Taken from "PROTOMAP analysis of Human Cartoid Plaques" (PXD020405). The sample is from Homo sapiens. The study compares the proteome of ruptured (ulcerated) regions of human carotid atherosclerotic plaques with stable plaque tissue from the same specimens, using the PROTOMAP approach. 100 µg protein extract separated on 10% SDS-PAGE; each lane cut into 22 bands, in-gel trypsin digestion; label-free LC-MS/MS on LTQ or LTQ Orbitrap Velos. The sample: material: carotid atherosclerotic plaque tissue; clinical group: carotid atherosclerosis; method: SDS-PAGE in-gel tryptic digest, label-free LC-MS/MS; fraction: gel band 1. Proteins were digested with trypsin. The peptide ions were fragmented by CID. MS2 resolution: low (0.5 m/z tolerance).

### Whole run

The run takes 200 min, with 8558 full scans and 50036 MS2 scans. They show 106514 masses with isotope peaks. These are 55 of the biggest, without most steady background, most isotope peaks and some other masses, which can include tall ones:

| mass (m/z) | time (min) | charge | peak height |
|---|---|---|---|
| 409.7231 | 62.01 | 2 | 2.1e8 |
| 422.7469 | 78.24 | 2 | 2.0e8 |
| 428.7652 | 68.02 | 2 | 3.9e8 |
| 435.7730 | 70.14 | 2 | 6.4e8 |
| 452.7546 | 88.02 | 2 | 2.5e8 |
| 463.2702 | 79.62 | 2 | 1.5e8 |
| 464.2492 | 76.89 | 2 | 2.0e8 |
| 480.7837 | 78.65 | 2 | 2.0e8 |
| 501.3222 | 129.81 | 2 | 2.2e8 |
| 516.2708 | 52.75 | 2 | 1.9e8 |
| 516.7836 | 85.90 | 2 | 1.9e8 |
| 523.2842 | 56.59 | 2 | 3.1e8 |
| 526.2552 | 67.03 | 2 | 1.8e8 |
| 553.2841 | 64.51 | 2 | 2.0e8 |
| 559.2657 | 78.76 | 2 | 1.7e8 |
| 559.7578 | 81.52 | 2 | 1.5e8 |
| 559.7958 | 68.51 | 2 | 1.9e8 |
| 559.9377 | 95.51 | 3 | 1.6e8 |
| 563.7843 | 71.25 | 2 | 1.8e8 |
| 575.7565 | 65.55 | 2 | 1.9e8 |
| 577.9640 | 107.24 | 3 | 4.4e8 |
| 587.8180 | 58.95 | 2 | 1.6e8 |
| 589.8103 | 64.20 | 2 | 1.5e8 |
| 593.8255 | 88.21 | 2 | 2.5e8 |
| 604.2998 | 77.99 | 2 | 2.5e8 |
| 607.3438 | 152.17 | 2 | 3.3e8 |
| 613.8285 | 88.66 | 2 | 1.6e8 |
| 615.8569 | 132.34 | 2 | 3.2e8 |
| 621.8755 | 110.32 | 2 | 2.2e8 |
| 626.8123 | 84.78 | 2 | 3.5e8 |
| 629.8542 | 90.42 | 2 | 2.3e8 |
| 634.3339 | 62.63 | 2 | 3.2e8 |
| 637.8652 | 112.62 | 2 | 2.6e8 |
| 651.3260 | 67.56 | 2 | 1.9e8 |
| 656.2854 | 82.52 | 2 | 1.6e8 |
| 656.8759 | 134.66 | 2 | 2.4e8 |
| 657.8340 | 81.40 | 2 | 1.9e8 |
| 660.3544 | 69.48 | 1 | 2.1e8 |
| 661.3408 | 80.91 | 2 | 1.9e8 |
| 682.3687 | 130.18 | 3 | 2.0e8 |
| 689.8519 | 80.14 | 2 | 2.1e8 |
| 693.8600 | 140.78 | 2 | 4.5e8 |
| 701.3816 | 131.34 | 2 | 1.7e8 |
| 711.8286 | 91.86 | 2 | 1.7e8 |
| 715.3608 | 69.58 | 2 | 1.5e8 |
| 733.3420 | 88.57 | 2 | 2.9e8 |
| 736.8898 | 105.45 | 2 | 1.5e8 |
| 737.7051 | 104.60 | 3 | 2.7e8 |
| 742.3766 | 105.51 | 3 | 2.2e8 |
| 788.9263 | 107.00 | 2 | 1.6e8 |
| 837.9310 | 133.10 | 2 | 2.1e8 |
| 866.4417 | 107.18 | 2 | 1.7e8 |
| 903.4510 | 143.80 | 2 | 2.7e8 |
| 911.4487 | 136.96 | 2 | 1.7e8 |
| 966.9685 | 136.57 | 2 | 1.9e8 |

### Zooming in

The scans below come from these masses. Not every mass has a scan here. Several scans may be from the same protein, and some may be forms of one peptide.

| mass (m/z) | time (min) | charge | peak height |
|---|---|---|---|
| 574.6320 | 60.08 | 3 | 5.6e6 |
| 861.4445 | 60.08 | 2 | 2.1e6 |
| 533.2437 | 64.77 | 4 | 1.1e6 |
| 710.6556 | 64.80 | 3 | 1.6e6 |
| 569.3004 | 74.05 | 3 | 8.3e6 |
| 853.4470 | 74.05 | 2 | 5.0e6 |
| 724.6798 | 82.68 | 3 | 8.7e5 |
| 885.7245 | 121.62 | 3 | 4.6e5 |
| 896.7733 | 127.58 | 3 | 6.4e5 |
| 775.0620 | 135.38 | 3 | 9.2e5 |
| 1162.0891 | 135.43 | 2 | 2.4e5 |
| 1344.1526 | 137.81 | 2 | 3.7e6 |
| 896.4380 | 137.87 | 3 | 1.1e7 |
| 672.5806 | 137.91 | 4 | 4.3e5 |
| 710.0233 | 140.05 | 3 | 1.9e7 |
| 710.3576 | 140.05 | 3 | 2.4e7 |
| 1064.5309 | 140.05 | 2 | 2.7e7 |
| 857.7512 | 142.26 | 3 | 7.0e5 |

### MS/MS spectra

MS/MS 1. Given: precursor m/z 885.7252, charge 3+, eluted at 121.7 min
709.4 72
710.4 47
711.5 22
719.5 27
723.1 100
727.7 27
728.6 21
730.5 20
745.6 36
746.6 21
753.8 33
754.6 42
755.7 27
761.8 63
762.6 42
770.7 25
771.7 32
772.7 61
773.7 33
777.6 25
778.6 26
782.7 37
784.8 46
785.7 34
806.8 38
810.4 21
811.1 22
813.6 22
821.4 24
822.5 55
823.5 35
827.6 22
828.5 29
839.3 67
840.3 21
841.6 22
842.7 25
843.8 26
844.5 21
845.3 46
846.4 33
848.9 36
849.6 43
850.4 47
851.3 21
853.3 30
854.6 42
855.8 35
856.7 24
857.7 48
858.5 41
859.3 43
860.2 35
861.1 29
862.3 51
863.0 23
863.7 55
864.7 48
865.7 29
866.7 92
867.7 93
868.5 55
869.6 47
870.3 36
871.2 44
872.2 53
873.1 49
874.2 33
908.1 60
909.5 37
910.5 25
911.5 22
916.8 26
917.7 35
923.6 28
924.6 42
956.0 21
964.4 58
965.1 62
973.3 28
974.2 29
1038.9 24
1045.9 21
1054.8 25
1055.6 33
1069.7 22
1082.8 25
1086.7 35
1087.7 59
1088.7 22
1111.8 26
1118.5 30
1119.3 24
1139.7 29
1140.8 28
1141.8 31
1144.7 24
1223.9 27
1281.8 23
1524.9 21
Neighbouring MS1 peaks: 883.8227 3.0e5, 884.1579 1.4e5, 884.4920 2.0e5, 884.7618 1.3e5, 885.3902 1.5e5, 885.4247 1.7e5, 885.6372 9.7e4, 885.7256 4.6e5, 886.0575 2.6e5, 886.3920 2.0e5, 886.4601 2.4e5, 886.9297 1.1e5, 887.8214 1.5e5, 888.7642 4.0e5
ID: DC(+57.02)SQAM(+15.99)LNGDTTSGLYTIYLN(+0.98)GDK selected as M+1
Certainty: 0.25
Runners-up: DC(+57.02)SQAM(+15.99)LN(+0.98)GDTTSGLYTIYLNGDK selected as M+1 (0.10)
From: Tenascin (TNC, P24821), if the peptide is right
Annotation, taking the likeliest candidate: 709.4 is b6 | 784.8 is b15++ | 822.5 is b7 | 916.8 is b17++ | 924.6 is y8 | 973.3 is b18++ | 1054.8 is b19++ | 1069.7 is y9-H2O | 1082.8 is y20++ | 1087.7 is y9 | 1088.7 is y9 M+1

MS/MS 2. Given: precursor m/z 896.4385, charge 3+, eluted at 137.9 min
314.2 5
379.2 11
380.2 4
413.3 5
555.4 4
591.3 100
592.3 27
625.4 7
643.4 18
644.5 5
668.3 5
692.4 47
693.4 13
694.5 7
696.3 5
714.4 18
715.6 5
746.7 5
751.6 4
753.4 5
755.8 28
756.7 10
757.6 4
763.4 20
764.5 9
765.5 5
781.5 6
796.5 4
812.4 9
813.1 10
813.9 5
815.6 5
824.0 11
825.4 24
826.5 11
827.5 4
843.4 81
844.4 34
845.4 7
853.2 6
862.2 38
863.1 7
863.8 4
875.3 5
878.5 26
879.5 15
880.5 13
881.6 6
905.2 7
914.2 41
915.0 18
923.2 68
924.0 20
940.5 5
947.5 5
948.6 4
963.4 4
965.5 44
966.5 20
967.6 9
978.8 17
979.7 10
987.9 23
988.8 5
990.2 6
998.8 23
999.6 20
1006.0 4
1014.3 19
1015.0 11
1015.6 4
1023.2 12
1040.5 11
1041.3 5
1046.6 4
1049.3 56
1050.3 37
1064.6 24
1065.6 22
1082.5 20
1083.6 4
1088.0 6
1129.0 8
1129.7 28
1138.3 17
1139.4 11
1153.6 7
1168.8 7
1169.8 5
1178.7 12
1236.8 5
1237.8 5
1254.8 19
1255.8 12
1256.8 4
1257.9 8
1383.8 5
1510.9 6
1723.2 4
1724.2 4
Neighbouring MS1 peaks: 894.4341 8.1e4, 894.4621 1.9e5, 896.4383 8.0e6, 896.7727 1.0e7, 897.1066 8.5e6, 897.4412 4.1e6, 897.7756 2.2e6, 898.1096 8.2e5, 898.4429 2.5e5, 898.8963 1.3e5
ID: AEIVTEAEPEVDNLLVSDATPDGFR
Certainty: 0.99
Runners-up: none found
From: Tenascin (TNC, P24821)
Annotation: 314.2 is b3 | 379.2 is y3 | 380.2 is y3 M+1 | 413.3 is b4 | 591.3 is y5 | 592.3 is y5 M+1 | 625.4 is b6-H2O | 643.4 is b6 | 644.5 is b6 M+1 | 692.4 is y6 | 693.4 is y6 M+1 | 696.3 is b7-H2O | 714.4 is b7 | 715.6 is b7 M+1 | 755.8 is b14++ | 763.4 is y7 | 764.5 is y7 M+1 | 812.4 is b15++ | 825.4 is b8-H2O | 826.5 is b8-H2O M+1 | 843.4 is b8 | 844.4 is b8 M+1 | 862.2 is b16++ | 878.5 is y8 | 879.5 is y8 M+1 | 914.2 is y17-H2O++ | 923.2 is y17++ | 940.5 is b9 | 947.5 is y9-H2O | 948.6 is y9-H2O M+1 | 965.5 is y9 | 966.5 is y9 M+1 | 987.9 is y18++ | 998.8 is b19++ | 1023.2 is y19++ | 1046.6 is y10-H2O | 1049.3 is b20++ | 1064.6 is y10 | 1138.3 is y21++ | 1178.7 is y22-H2O++ | 1510.9 is b14

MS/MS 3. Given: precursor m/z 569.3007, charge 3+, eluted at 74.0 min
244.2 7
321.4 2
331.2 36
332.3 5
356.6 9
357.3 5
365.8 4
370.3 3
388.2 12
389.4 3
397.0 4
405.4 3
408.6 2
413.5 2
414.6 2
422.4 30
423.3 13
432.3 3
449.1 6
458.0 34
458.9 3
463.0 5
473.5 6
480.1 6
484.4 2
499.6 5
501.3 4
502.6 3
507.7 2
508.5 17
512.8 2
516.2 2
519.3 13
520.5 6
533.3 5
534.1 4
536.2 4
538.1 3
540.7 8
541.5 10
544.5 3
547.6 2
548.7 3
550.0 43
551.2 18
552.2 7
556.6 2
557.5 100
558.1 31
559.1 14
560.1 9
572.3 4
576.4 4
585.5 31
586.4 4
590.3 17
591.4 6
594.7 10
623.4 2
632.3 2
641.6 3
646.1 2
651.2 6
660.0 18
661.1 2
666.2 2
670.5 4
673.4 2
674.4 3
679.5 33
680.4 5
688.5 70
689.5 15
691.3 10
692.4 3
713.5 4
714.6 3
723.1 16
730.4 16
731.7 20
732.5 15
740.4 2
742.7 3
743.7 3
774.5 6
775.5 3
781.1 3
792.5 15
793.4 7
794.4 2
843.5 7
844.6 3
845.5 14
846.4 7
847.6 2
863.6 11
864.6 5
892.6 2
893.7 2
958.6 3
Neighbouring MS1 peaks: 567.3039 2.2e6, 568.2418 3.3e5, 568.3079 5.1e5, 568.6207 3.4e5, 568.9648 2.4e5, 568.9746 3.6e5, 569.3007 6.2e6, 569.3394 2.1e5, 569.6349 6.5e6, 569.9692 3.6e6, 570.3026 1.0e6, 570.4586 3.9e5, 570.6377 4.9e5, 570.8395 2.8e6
ID: RSQTVSAIATTAMGSPK
Certainty: 0.99
Runners-up: none found
From: Tenascin (TNC, P24821)
Annotation: 331.2 is y3 | 388.2 is y4 | 422.4 is b8++ | 458.0 is b9++ | 501.3 is y5-H2O | 508.5 is b10++ | 519.3 is y5 | 520.5 is y5 M+1 | 550.0 is b11-H2O++ | 585.5 is b12-H2O++ | 590.3 is y6 | 591.4 is y6 M+1 | 594.7 is b12++ | 660.0 is b13++ | 673.4 is y7-H2O | 679.5 is b14-H2O++ | 688.5 is b14++ | 691.3 is y7 | 692.4 is y7 M+1 | 723.1 is b15-H2O++ or y15-H2O++ | 730.4 is b7 | 731.7 is y15++ or b15++ | 792.5 is y8 | 793.4 is y8 M+1 | 843.5 is b8 | 844.6 is b8 M+1 | 845.5 is y9-H2O | 863.6 is y9 | 864.6 is y9 M+1

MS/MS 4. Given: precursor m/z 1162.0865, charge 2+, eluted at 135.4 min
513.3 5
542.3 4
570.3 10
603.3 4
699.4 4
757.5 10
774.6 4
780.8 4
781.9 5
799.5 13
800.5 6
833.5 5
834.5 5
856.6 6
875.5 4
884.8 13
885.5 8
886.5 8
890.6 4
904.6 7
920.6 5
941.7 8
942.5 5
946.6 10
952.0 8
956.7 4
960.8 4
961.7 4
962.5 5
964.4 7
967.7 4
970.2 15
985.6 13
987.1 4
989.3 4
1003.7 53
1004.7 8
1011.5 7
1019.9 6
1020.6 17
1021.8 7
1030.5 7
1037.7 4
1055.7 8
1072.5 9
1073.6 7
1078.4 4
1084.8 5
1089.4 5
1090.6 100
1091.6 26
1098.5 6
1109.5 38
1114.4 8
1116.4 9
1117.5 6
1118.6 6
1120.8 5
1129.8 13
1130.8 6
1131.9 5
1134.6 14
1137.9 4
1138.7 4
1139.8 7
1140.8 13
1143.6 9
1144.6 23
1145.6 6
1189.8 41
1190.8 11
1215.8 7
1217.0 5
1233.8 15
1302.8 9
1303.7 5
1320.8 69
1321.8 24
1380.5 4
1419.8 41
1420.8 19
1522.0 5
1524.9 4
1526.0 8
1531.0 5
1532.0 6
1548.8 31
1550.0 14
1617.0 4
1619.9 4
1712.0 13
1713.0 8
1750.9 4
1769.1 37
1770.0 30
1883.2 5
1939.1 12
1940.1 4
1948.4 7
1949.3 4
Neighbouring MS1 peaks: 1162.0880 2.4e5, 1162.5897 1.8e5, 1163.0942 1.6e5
ID: GLITGIGYEVMVSGFTQGHQTK
Certainty: 0.99
Runners-up: none found
From: Tenascin (TNC, P24821)
Annotation: 513.3 is y4 | 570.3 is y5 | 757.5 is b8-H2O | 799.5 is y7 | 800.5 is y7 M+1 | 856.6 is y15++ | 886.5 is b9-H2O | 904.6 is b9 | 941.7 is y17++ | 946.6 is y8 | 970.2 is y18++ | 985.6 is b10-H2O or y9-H2O | 1003.7 is b10 or y9 | 1020.6 is y19++ | 1090.6 is y10 | 1091.6 is y10 M+1 | 1134.6 is b11 | 1189.8 is y11 | 1190.8 is y11 M+1 | 1215.8 is b12-H2O | 1233.8 is b12 | 1302.8 is b13-H2O or y12-H2O | 1320.8 is y12 | 1321.8 is y12 M+1 | 1419.8 is y13 | 1420.8 is y13 M+1 | 1524.9 is b15 | 1548.8 is y14 | 1550.0 is y14 M+1 | 1712.0 is y15 | 1713.0 is y15 M+1 | 1750.9 is y16-H2O | 1769.1 is y16 | 1770.0 is y16 M+1 | 1939.1 is y18 | 1940.1 is y18 M+1

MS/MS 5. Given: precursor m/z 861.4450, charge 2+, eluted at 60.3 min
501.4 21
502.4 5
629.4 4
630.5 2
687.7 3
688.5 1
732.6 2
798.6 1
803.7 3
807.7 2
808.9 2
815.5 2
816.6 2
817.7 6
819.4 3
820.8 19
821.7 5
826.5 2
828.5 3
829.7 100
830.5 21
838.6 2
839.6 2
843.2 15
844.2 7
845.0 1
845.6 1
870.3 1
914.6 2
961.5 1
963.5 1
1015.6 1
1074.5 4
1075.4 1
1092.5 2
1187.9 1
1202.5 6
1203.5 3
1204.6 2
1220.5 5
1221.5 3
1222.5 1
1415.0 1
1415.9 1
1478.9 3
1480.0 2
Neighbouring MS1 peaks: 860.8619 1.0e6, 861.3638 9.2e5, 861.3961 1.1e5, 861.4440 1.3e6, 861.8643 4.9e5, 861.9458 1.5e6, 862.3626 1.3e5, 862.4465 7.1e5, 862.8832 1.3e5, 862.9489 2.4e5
ID: RSQTVSAIATTAM(+15.99)GSPK
Certainty: 0.90
Runners-up: none found
From: Tenascin (TNC, P24821)
Annotation: 826.5 is b8-NH3 | 843.2 is b8 | 844.2 is b8 M+1

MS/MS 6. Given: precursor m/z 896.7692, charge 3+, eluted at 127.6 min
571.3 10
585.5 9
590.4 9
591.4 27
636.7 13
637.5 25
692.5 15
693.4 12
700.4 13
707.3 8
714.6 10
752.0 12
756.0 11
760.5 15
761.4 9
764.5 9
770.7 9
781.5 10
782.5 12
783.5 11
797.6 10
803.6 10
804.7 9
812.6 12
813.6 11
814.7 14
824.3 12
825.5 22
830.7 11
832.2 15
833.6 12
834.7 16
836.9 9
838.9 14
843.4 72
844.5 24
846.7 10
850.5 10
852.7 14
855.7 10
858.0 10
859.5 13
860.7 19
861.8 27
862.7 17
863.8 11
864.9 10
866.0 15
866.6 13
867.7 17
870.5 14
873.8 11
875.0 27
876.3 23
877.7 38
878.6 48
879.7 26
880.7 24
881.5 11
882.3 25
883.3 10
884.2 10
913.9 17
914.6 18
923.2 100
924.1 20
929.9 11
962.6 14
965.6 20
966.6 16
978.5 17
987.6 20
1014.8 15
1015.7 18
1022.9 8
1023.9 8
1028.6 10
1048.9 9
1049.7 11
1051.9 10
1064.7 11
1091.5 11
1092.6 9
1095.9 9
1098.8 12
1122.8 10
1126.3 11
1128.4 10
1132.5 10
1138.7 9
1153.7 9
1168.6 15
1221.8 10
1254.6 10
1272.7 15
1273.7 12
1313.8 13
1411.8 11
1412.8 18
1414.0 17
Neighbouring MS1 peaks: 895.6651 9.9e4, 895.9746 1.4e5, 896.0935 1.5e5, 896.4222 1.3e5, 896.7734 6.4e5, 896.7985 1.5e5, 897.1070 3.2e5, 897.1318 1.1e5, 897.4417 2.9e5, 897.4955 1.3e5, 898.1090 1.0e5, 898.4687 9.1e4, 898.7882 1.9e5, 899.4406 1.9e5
ID: AEIVTEAEPEVDNLLVSDATPDGFR selected as M+1
Certainty: 0.85
Runners-up: none found
From: Tenascin (TNC, P24821)
Annotation: 591.4 is y5 | 692.5 is y6 | 714.6 is b7 | 756.0 is b14++ | 760.5 is y14++ | 812.6 is b15++ | 843.4 is b8 | 844.5 is b8 M+1 | 878.6 is y8 | 879.7 is y8 M+1 | 923.2 is y17++ | 965.6 is y9 | 987.6 is y18++ | 1064.7 is y10 | 1168.6 is b11

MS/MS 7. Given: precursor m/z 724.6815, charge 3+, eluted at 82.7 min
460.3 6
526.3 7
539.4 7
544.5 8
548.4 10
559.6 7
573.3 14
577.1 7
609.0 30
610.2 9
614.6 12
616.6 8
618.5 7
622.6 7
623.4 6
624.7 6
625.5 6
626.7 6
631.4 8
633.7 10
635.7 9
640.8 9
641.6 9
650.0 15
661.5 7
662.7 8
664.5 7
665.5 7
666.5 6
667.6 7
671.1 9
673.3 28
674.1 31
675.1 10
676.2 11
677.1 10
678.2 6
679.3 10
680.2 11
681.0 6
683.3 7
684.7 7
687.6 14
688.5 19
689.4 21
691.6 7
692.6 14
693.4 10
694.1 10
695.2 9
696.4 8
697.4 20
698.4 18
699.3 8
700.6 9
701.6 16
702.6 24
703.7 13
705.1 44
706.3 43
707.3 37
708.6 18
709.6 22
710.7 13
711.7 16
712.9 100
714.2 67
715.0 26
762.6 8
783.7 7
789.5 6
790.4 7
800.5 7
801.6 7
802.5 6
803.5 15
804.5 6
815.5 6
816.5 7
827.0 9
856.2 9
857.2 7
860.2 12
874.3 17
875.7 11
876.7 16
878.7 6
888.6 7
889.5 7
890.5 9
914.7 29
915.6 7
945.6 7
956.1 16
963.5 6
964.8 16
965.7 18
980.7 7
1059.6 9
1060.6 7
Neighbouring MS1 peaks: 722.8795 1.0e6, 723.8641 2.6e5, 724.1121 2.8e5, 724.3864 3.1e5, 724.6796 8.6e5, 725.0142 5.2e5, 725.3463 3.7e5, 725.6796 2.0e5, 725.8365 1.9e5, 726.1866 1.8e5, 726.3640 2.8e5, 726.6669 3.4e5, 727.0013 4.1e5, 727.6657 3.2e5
ID: (+27.99)-EDKESNPATINAATELDTPK
Certainty: 0.75
Runners-up: EDKES(+27.99)NPATINAATELDTPK (0.10)
Too few site-determining ions to place the modification firmly.
From: Tenascin (TNC, P24821)
Annotation, taking the likeliest candidate: 460.3 is y4 | 573.3 is y5 | 614.6 is b11++ | 650.0 is b12++ | 803.5 is y7 | 804.5 is y7 M+1 | 874.3 is y8 | 914.7 is b17++ | 1059.6 is y10 | 1060.6 is y10 M+1

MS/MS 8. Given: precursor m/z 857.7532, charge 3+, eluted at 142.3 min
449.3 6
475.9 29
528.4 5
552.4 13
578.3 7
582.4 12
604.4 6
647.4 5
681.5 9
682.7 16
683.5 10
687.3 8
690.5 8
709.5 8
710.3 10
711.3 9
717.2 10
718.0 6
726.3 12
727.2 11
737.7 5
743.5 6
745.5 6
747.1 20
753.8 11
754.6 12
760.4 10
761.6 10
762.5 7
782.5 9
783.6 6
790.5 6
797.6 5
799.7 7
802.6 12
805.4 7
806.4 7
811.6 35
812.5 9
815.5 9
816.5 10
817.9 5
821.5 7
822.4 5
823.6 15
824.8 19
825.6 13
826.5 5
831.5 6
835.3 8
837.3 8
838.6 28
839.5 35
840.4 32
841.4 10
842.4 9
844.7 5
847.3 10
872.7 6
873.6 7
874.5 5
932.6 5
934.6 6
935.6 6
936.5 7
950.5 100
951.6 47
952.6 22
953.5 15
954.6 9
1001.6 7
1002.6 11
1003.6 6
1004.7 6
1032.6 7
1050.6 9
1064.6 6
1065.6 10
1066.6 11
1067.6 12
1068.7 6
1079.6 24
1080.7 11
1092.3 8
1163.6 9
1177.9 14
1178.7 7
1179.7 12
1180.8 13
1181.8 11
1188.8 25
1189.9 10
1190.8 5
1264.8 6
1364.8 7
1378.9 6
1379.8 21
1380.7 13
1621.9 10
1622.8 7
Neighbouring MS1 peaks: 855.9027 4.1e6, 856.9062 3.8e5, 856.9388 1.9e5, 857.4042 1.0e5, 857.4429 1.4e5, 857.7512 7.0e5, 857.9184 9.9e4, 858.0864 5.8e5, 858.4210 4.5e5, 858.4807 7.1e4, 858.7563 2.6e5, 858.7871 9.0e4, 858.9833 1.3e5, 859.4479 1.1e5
ID: (+27.99)-TVSGNTVEYALTDLEPATEYTLR
Certainty: 0.65
Runners-up: TVS(+27.99)GNTVEYALTDLEPATEYTLR (0.15)
Too few site-determining ions to place the modification firmly.
From: Tenascin (TNC, P24821), if the peptide is right
Annotation, taking the likeliest candidate: 475.9 is y8++ | 552.4 is y4 | 582.4 is b11++ | 681.5 is y5 | 687.3 is b7 | 690.5 is b13++ | 747.1 is b14++ | 761.6 is y13++ | 782.5 is y6 | 783.6 is y6 M+1 | 802.6 is b15-H2O++ | 811.6 is b15++ | 816.5 is b8 | 932.6 is y8-H2O | 950.5 is y8 | 951.6 is y8 M+1 | 1001.6 is b19-H2O++ | 1032.6 is b10-H2O | 1050.6 is b10 | 1079.6 is y9 | 1080.7 is y9 M+1 | 1163.6 is b11 | 1264.8 is b12 | 1379.8 is b13 | 1380.7 is b13 M+1 | 1621.9 is b15 | 1622.8 is b15 M+1

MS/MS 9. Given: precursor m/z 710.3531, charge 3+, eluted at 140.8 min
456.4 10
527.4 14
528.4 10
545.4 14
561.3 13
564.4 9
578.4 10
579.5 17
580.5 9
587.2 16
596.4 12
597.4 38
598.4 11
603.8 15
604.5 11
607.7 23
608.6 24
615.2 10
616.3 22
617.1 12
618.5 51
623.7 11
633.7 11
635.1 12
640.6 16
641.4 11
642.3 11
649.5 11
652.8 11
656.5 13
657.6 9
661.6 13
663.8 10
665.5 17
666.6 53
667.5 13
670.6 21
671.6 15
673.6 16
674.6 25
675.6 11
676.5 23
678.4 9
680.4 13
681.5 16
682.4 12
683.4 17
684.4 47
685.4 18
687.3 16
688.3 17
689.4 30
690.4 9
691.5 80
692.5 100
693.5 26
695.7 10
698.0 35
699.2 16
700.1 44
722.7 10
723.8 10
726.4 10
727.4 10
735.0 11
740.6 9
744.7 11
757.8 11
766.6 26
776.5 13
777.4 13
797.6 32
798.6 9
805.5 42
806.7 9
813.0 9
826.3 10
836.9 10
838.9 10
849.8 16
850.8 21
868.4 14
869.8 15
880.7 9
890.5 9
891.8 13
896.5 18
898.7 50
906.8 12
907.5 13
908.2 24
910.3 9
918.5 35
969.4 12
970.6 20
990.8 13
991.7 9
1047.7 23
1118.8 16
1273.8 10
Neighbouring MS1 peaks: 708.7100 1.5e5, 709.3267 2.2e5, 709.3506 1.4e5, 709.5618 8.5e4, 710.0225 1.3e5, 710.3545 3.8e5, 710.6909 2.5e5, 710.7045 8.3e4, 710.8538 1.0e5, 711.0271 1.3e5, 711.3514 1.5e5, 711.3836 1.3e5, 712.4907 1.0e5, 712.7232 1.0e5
ID: WQPAIATVDSYVISYTGEK selected as M+1
Certainty: 0.25
Runners-up: WQ(+0.98)PAIATVDSYVISYTGEK (0.10)
A deamidated peptide is hard to tell from a heavier isotope of the unmodified one.
From: Tenascin (TNC, P24821), if the peptide is right
Annotation, taking the likeliest candidate: 596.4 is b5 | 597.4 is y5 | 598.4 is y5 M+1 | 666.6 is b12++ | 684.4 is y6 | 685.4 is y6 M+1 | 766.6 is b14++ | 797.6 is y7 | 798.6 is y7 M+1 | 896.5 is y8 | 898.7 is b16++

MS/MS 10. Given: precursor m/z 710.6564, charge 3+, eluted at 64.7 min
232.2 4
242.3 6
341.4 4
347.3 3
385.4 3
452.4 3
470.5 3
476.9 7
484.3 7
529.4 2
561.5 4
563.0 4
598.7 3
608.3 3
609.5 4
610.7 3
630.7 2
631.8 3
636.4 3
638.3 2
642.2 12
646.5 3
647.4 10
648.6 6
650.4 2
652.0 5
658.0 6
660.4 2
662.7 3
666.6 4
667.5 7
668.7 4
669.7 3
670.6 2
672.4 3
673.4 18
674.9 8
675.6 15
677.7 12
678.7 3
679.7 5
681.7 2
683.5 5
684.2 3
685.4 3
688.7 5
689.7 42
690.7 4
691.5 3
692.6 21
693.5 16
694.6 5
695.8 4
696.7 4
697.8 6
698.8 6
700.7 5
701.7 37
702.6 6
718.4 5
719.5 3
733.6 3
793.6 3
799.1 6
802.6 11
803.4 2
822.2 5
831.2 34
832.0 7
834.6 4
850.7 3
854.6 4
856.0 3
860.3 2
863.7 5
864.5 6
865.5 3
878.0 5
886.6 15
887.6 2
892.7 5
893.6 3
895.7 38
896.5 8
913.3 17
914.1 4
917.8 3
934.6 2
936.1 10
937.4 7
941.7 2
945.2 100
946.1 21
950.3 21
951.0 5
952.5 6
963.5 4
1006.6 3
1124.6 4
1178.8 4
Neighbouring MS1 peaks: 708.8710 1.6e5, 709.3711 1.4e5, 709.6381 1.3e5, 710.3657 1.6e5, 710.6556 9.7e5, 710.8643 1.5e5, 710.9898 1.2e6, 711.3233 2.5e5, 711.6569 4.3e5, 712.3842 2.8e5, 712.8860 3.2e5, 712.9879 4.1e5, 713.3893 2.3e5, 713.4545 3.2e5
ID: LKVEGYSGTAGDSM(+15.99)AYHN(+0.98)GR
Certainty: 0.98
Runners-up: none found
From: Tenascin (TNC, P24821)
Annotation: 232.2 is y2 | 242.3 is b2 | 341.4 is b3 | 347.3 is y3 | 484.3 is y4 | 647.4 is y5 | 673.4 is b6-NH3 or y19+++ | 677.7 is y13++ | 718.4 is y6 | 802.6 is y15++ | 831.2 is y16++ | 834.6 is b8 | 886.6 is y17-H2O++ | 895.7 is y17++ | 936.1 is y18-H2O++ | 945.2 is y18++ | 950.3 is b18++ | 952.5 is y8 | 1006.6 is b10

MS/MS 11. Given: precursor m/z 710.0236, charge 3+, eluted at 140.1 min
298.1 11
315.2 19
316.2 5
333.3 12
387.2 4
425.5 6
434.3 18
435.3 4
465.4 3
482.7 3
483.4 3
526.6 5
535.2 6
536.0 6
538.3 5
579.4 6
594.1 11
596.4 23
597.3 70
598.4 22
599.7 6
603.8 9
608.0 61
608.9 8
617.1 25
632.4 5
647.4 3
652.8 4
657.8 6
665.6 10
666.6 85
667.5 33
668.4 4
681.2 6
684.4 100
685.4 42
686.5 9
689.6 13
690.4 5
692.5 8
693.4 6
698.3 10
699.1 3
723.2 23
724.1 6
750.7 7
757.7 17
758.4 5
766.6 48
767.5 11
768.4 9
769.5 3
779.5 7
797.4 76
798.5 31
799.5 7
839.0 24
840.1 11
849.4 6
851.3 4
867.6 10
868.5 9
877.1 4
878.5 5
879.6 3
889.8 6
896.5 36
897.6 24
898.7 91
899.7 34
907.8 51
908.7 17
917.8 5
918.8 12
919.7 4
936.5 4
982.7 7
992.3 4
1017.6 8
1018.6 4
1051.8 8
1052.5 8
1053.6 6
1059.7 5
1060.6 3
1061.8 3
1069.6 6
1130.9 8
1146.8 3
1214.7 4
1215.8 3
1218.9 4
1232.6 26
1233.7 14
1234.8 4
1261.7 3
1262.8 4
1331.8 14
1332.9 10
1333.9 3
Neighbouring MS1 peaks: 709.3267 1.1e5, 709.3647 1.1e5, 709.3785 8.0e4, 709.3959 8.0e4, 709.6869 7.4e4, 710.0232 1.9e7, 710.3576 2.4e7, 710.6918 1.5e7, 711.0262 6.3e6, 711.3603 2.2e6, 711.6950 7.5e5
ID: WQPAIATVDSYVISYTGEK
Certainty: 0.99
Runners-up: none found
From: Tenascin (TNC, P24821)
Annotation: 298.1 is b2-NH3 | 315.2 is b2 | 333.3 is y3 | 434.3 is y4 | 435.3 is y4 M+1 | 596.4 is b5 | 597.3 is y5 | 598.4 is y5 M+1 | 608.0 is b11-H2O++ | 617.1 is b11++ | 666.6 is b12++ | 684.4 is y6 | 685.4 is y6 M+1 | 723.2 is b13++ | 766.6 is b14++ | 779.5 is y7-H2O | 797.4 is y7 | 798.5 is y7 M+1 | 839.0 is b15-H2O++ | 867.6 is b8 | 878.5 is y8-H2O | 896.5 is y8 | 897.6 is y8 M+1 | 898.7 is b16++ | 907.8 is y17++ | 1052.5 is b10-NH3 | 1053.6 is b10-NH3 M+1 | 1059.7 is y9 | 1060.6 is y9 M+1 | 1069.6 is b10 | 1232.6 is b11 | 1233.7 is b11 M+1 | 1261.7 is y11 | 1331.8 is b12 | 1332.9 is b12 M+1

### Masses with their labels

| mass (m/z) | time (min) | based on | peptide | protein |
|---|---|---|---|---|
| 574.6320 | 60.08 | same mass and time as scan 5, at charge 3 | RSQTVSAIATTAM(+15.99)GSPK | TNC |
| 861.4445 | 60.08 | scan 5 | RSQTVSAIATTAM(+15.99)GSPK | TNC |
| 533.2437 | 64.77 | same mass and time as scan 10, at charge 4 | LKVEGYSGTAGDSM(+15.99)AYHN(+0.98)GR | TNC |
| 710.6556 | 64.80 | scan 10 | LKVEGYSGTAGDSM(+15.99)AYHN(+0.98)GR | TNC |
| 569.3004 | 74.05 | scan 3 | RSQTVSAIATTAMGSPK | TNC |
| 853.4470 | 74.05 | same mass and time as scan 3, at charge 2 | RSQTVSAIATTAMGSPK | TNC |
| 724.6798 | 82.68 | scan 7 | (+27.99)-EDKESNPATINAATELDTPK (site uncertain) | TNC |
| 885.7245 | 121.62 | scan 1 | DC(+57.02)SQAM(+15.99)LNGDTTSGLYTIYLN(+0.98)GDK selected as M+1 (only a guess) | TNC, if the peptide is right |
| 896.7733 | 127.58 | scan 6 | AEIVTEAEPEVDNLLVSDATPDGFR selected as M+1 | TNC |
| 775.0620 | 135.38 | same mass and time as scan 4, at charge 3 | GLITGIGYEVMVSGFTQGHQTK | TNC |
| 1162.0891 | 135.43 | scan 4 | GLITGIGYEVMVSGFTQGHQTK | TNC |
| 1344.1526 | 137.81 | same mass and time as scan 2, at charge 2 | AEIVTEAEPEVDNLLVSDATPDGFR | TNC |
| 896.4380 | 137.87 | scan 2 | AEIVTEAEPEVDNLLVSDATPDGFR | TNC |
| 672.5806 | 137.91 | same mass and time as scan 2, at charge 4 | AEIVTEAEPEVDNLLVSDATPDGFR | TNC |
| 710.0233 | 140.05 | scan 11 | WQPAIATVDSYVISYTGEK | TNC |
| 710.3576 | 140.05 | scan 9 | WQPAIATVDSYVISYTGEK selected as M+1 (only a guess) | TNC, if the peptide is right |
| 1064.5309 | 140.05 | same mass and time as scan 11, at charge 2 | WQPAIATVDSYVISYTGEK | TNC |
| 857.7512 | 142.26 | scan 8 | (+27.99)-TVSGNTVEYALTDLEPATEYTLR (uncertain) | TNC, if the peptide is right |

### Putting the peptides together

- Scans 2, 3, 4, 5, 6, 7, 10 and 11: 6 peptides of Tenascin (TNC, P24821). These scans cover residues 970-989, 1588-1609, 1613-1637, 1698-1714, 1819-1837 and 2101-2120 of its 2201 residues. Scans 1, 8 and 9 may belong here too.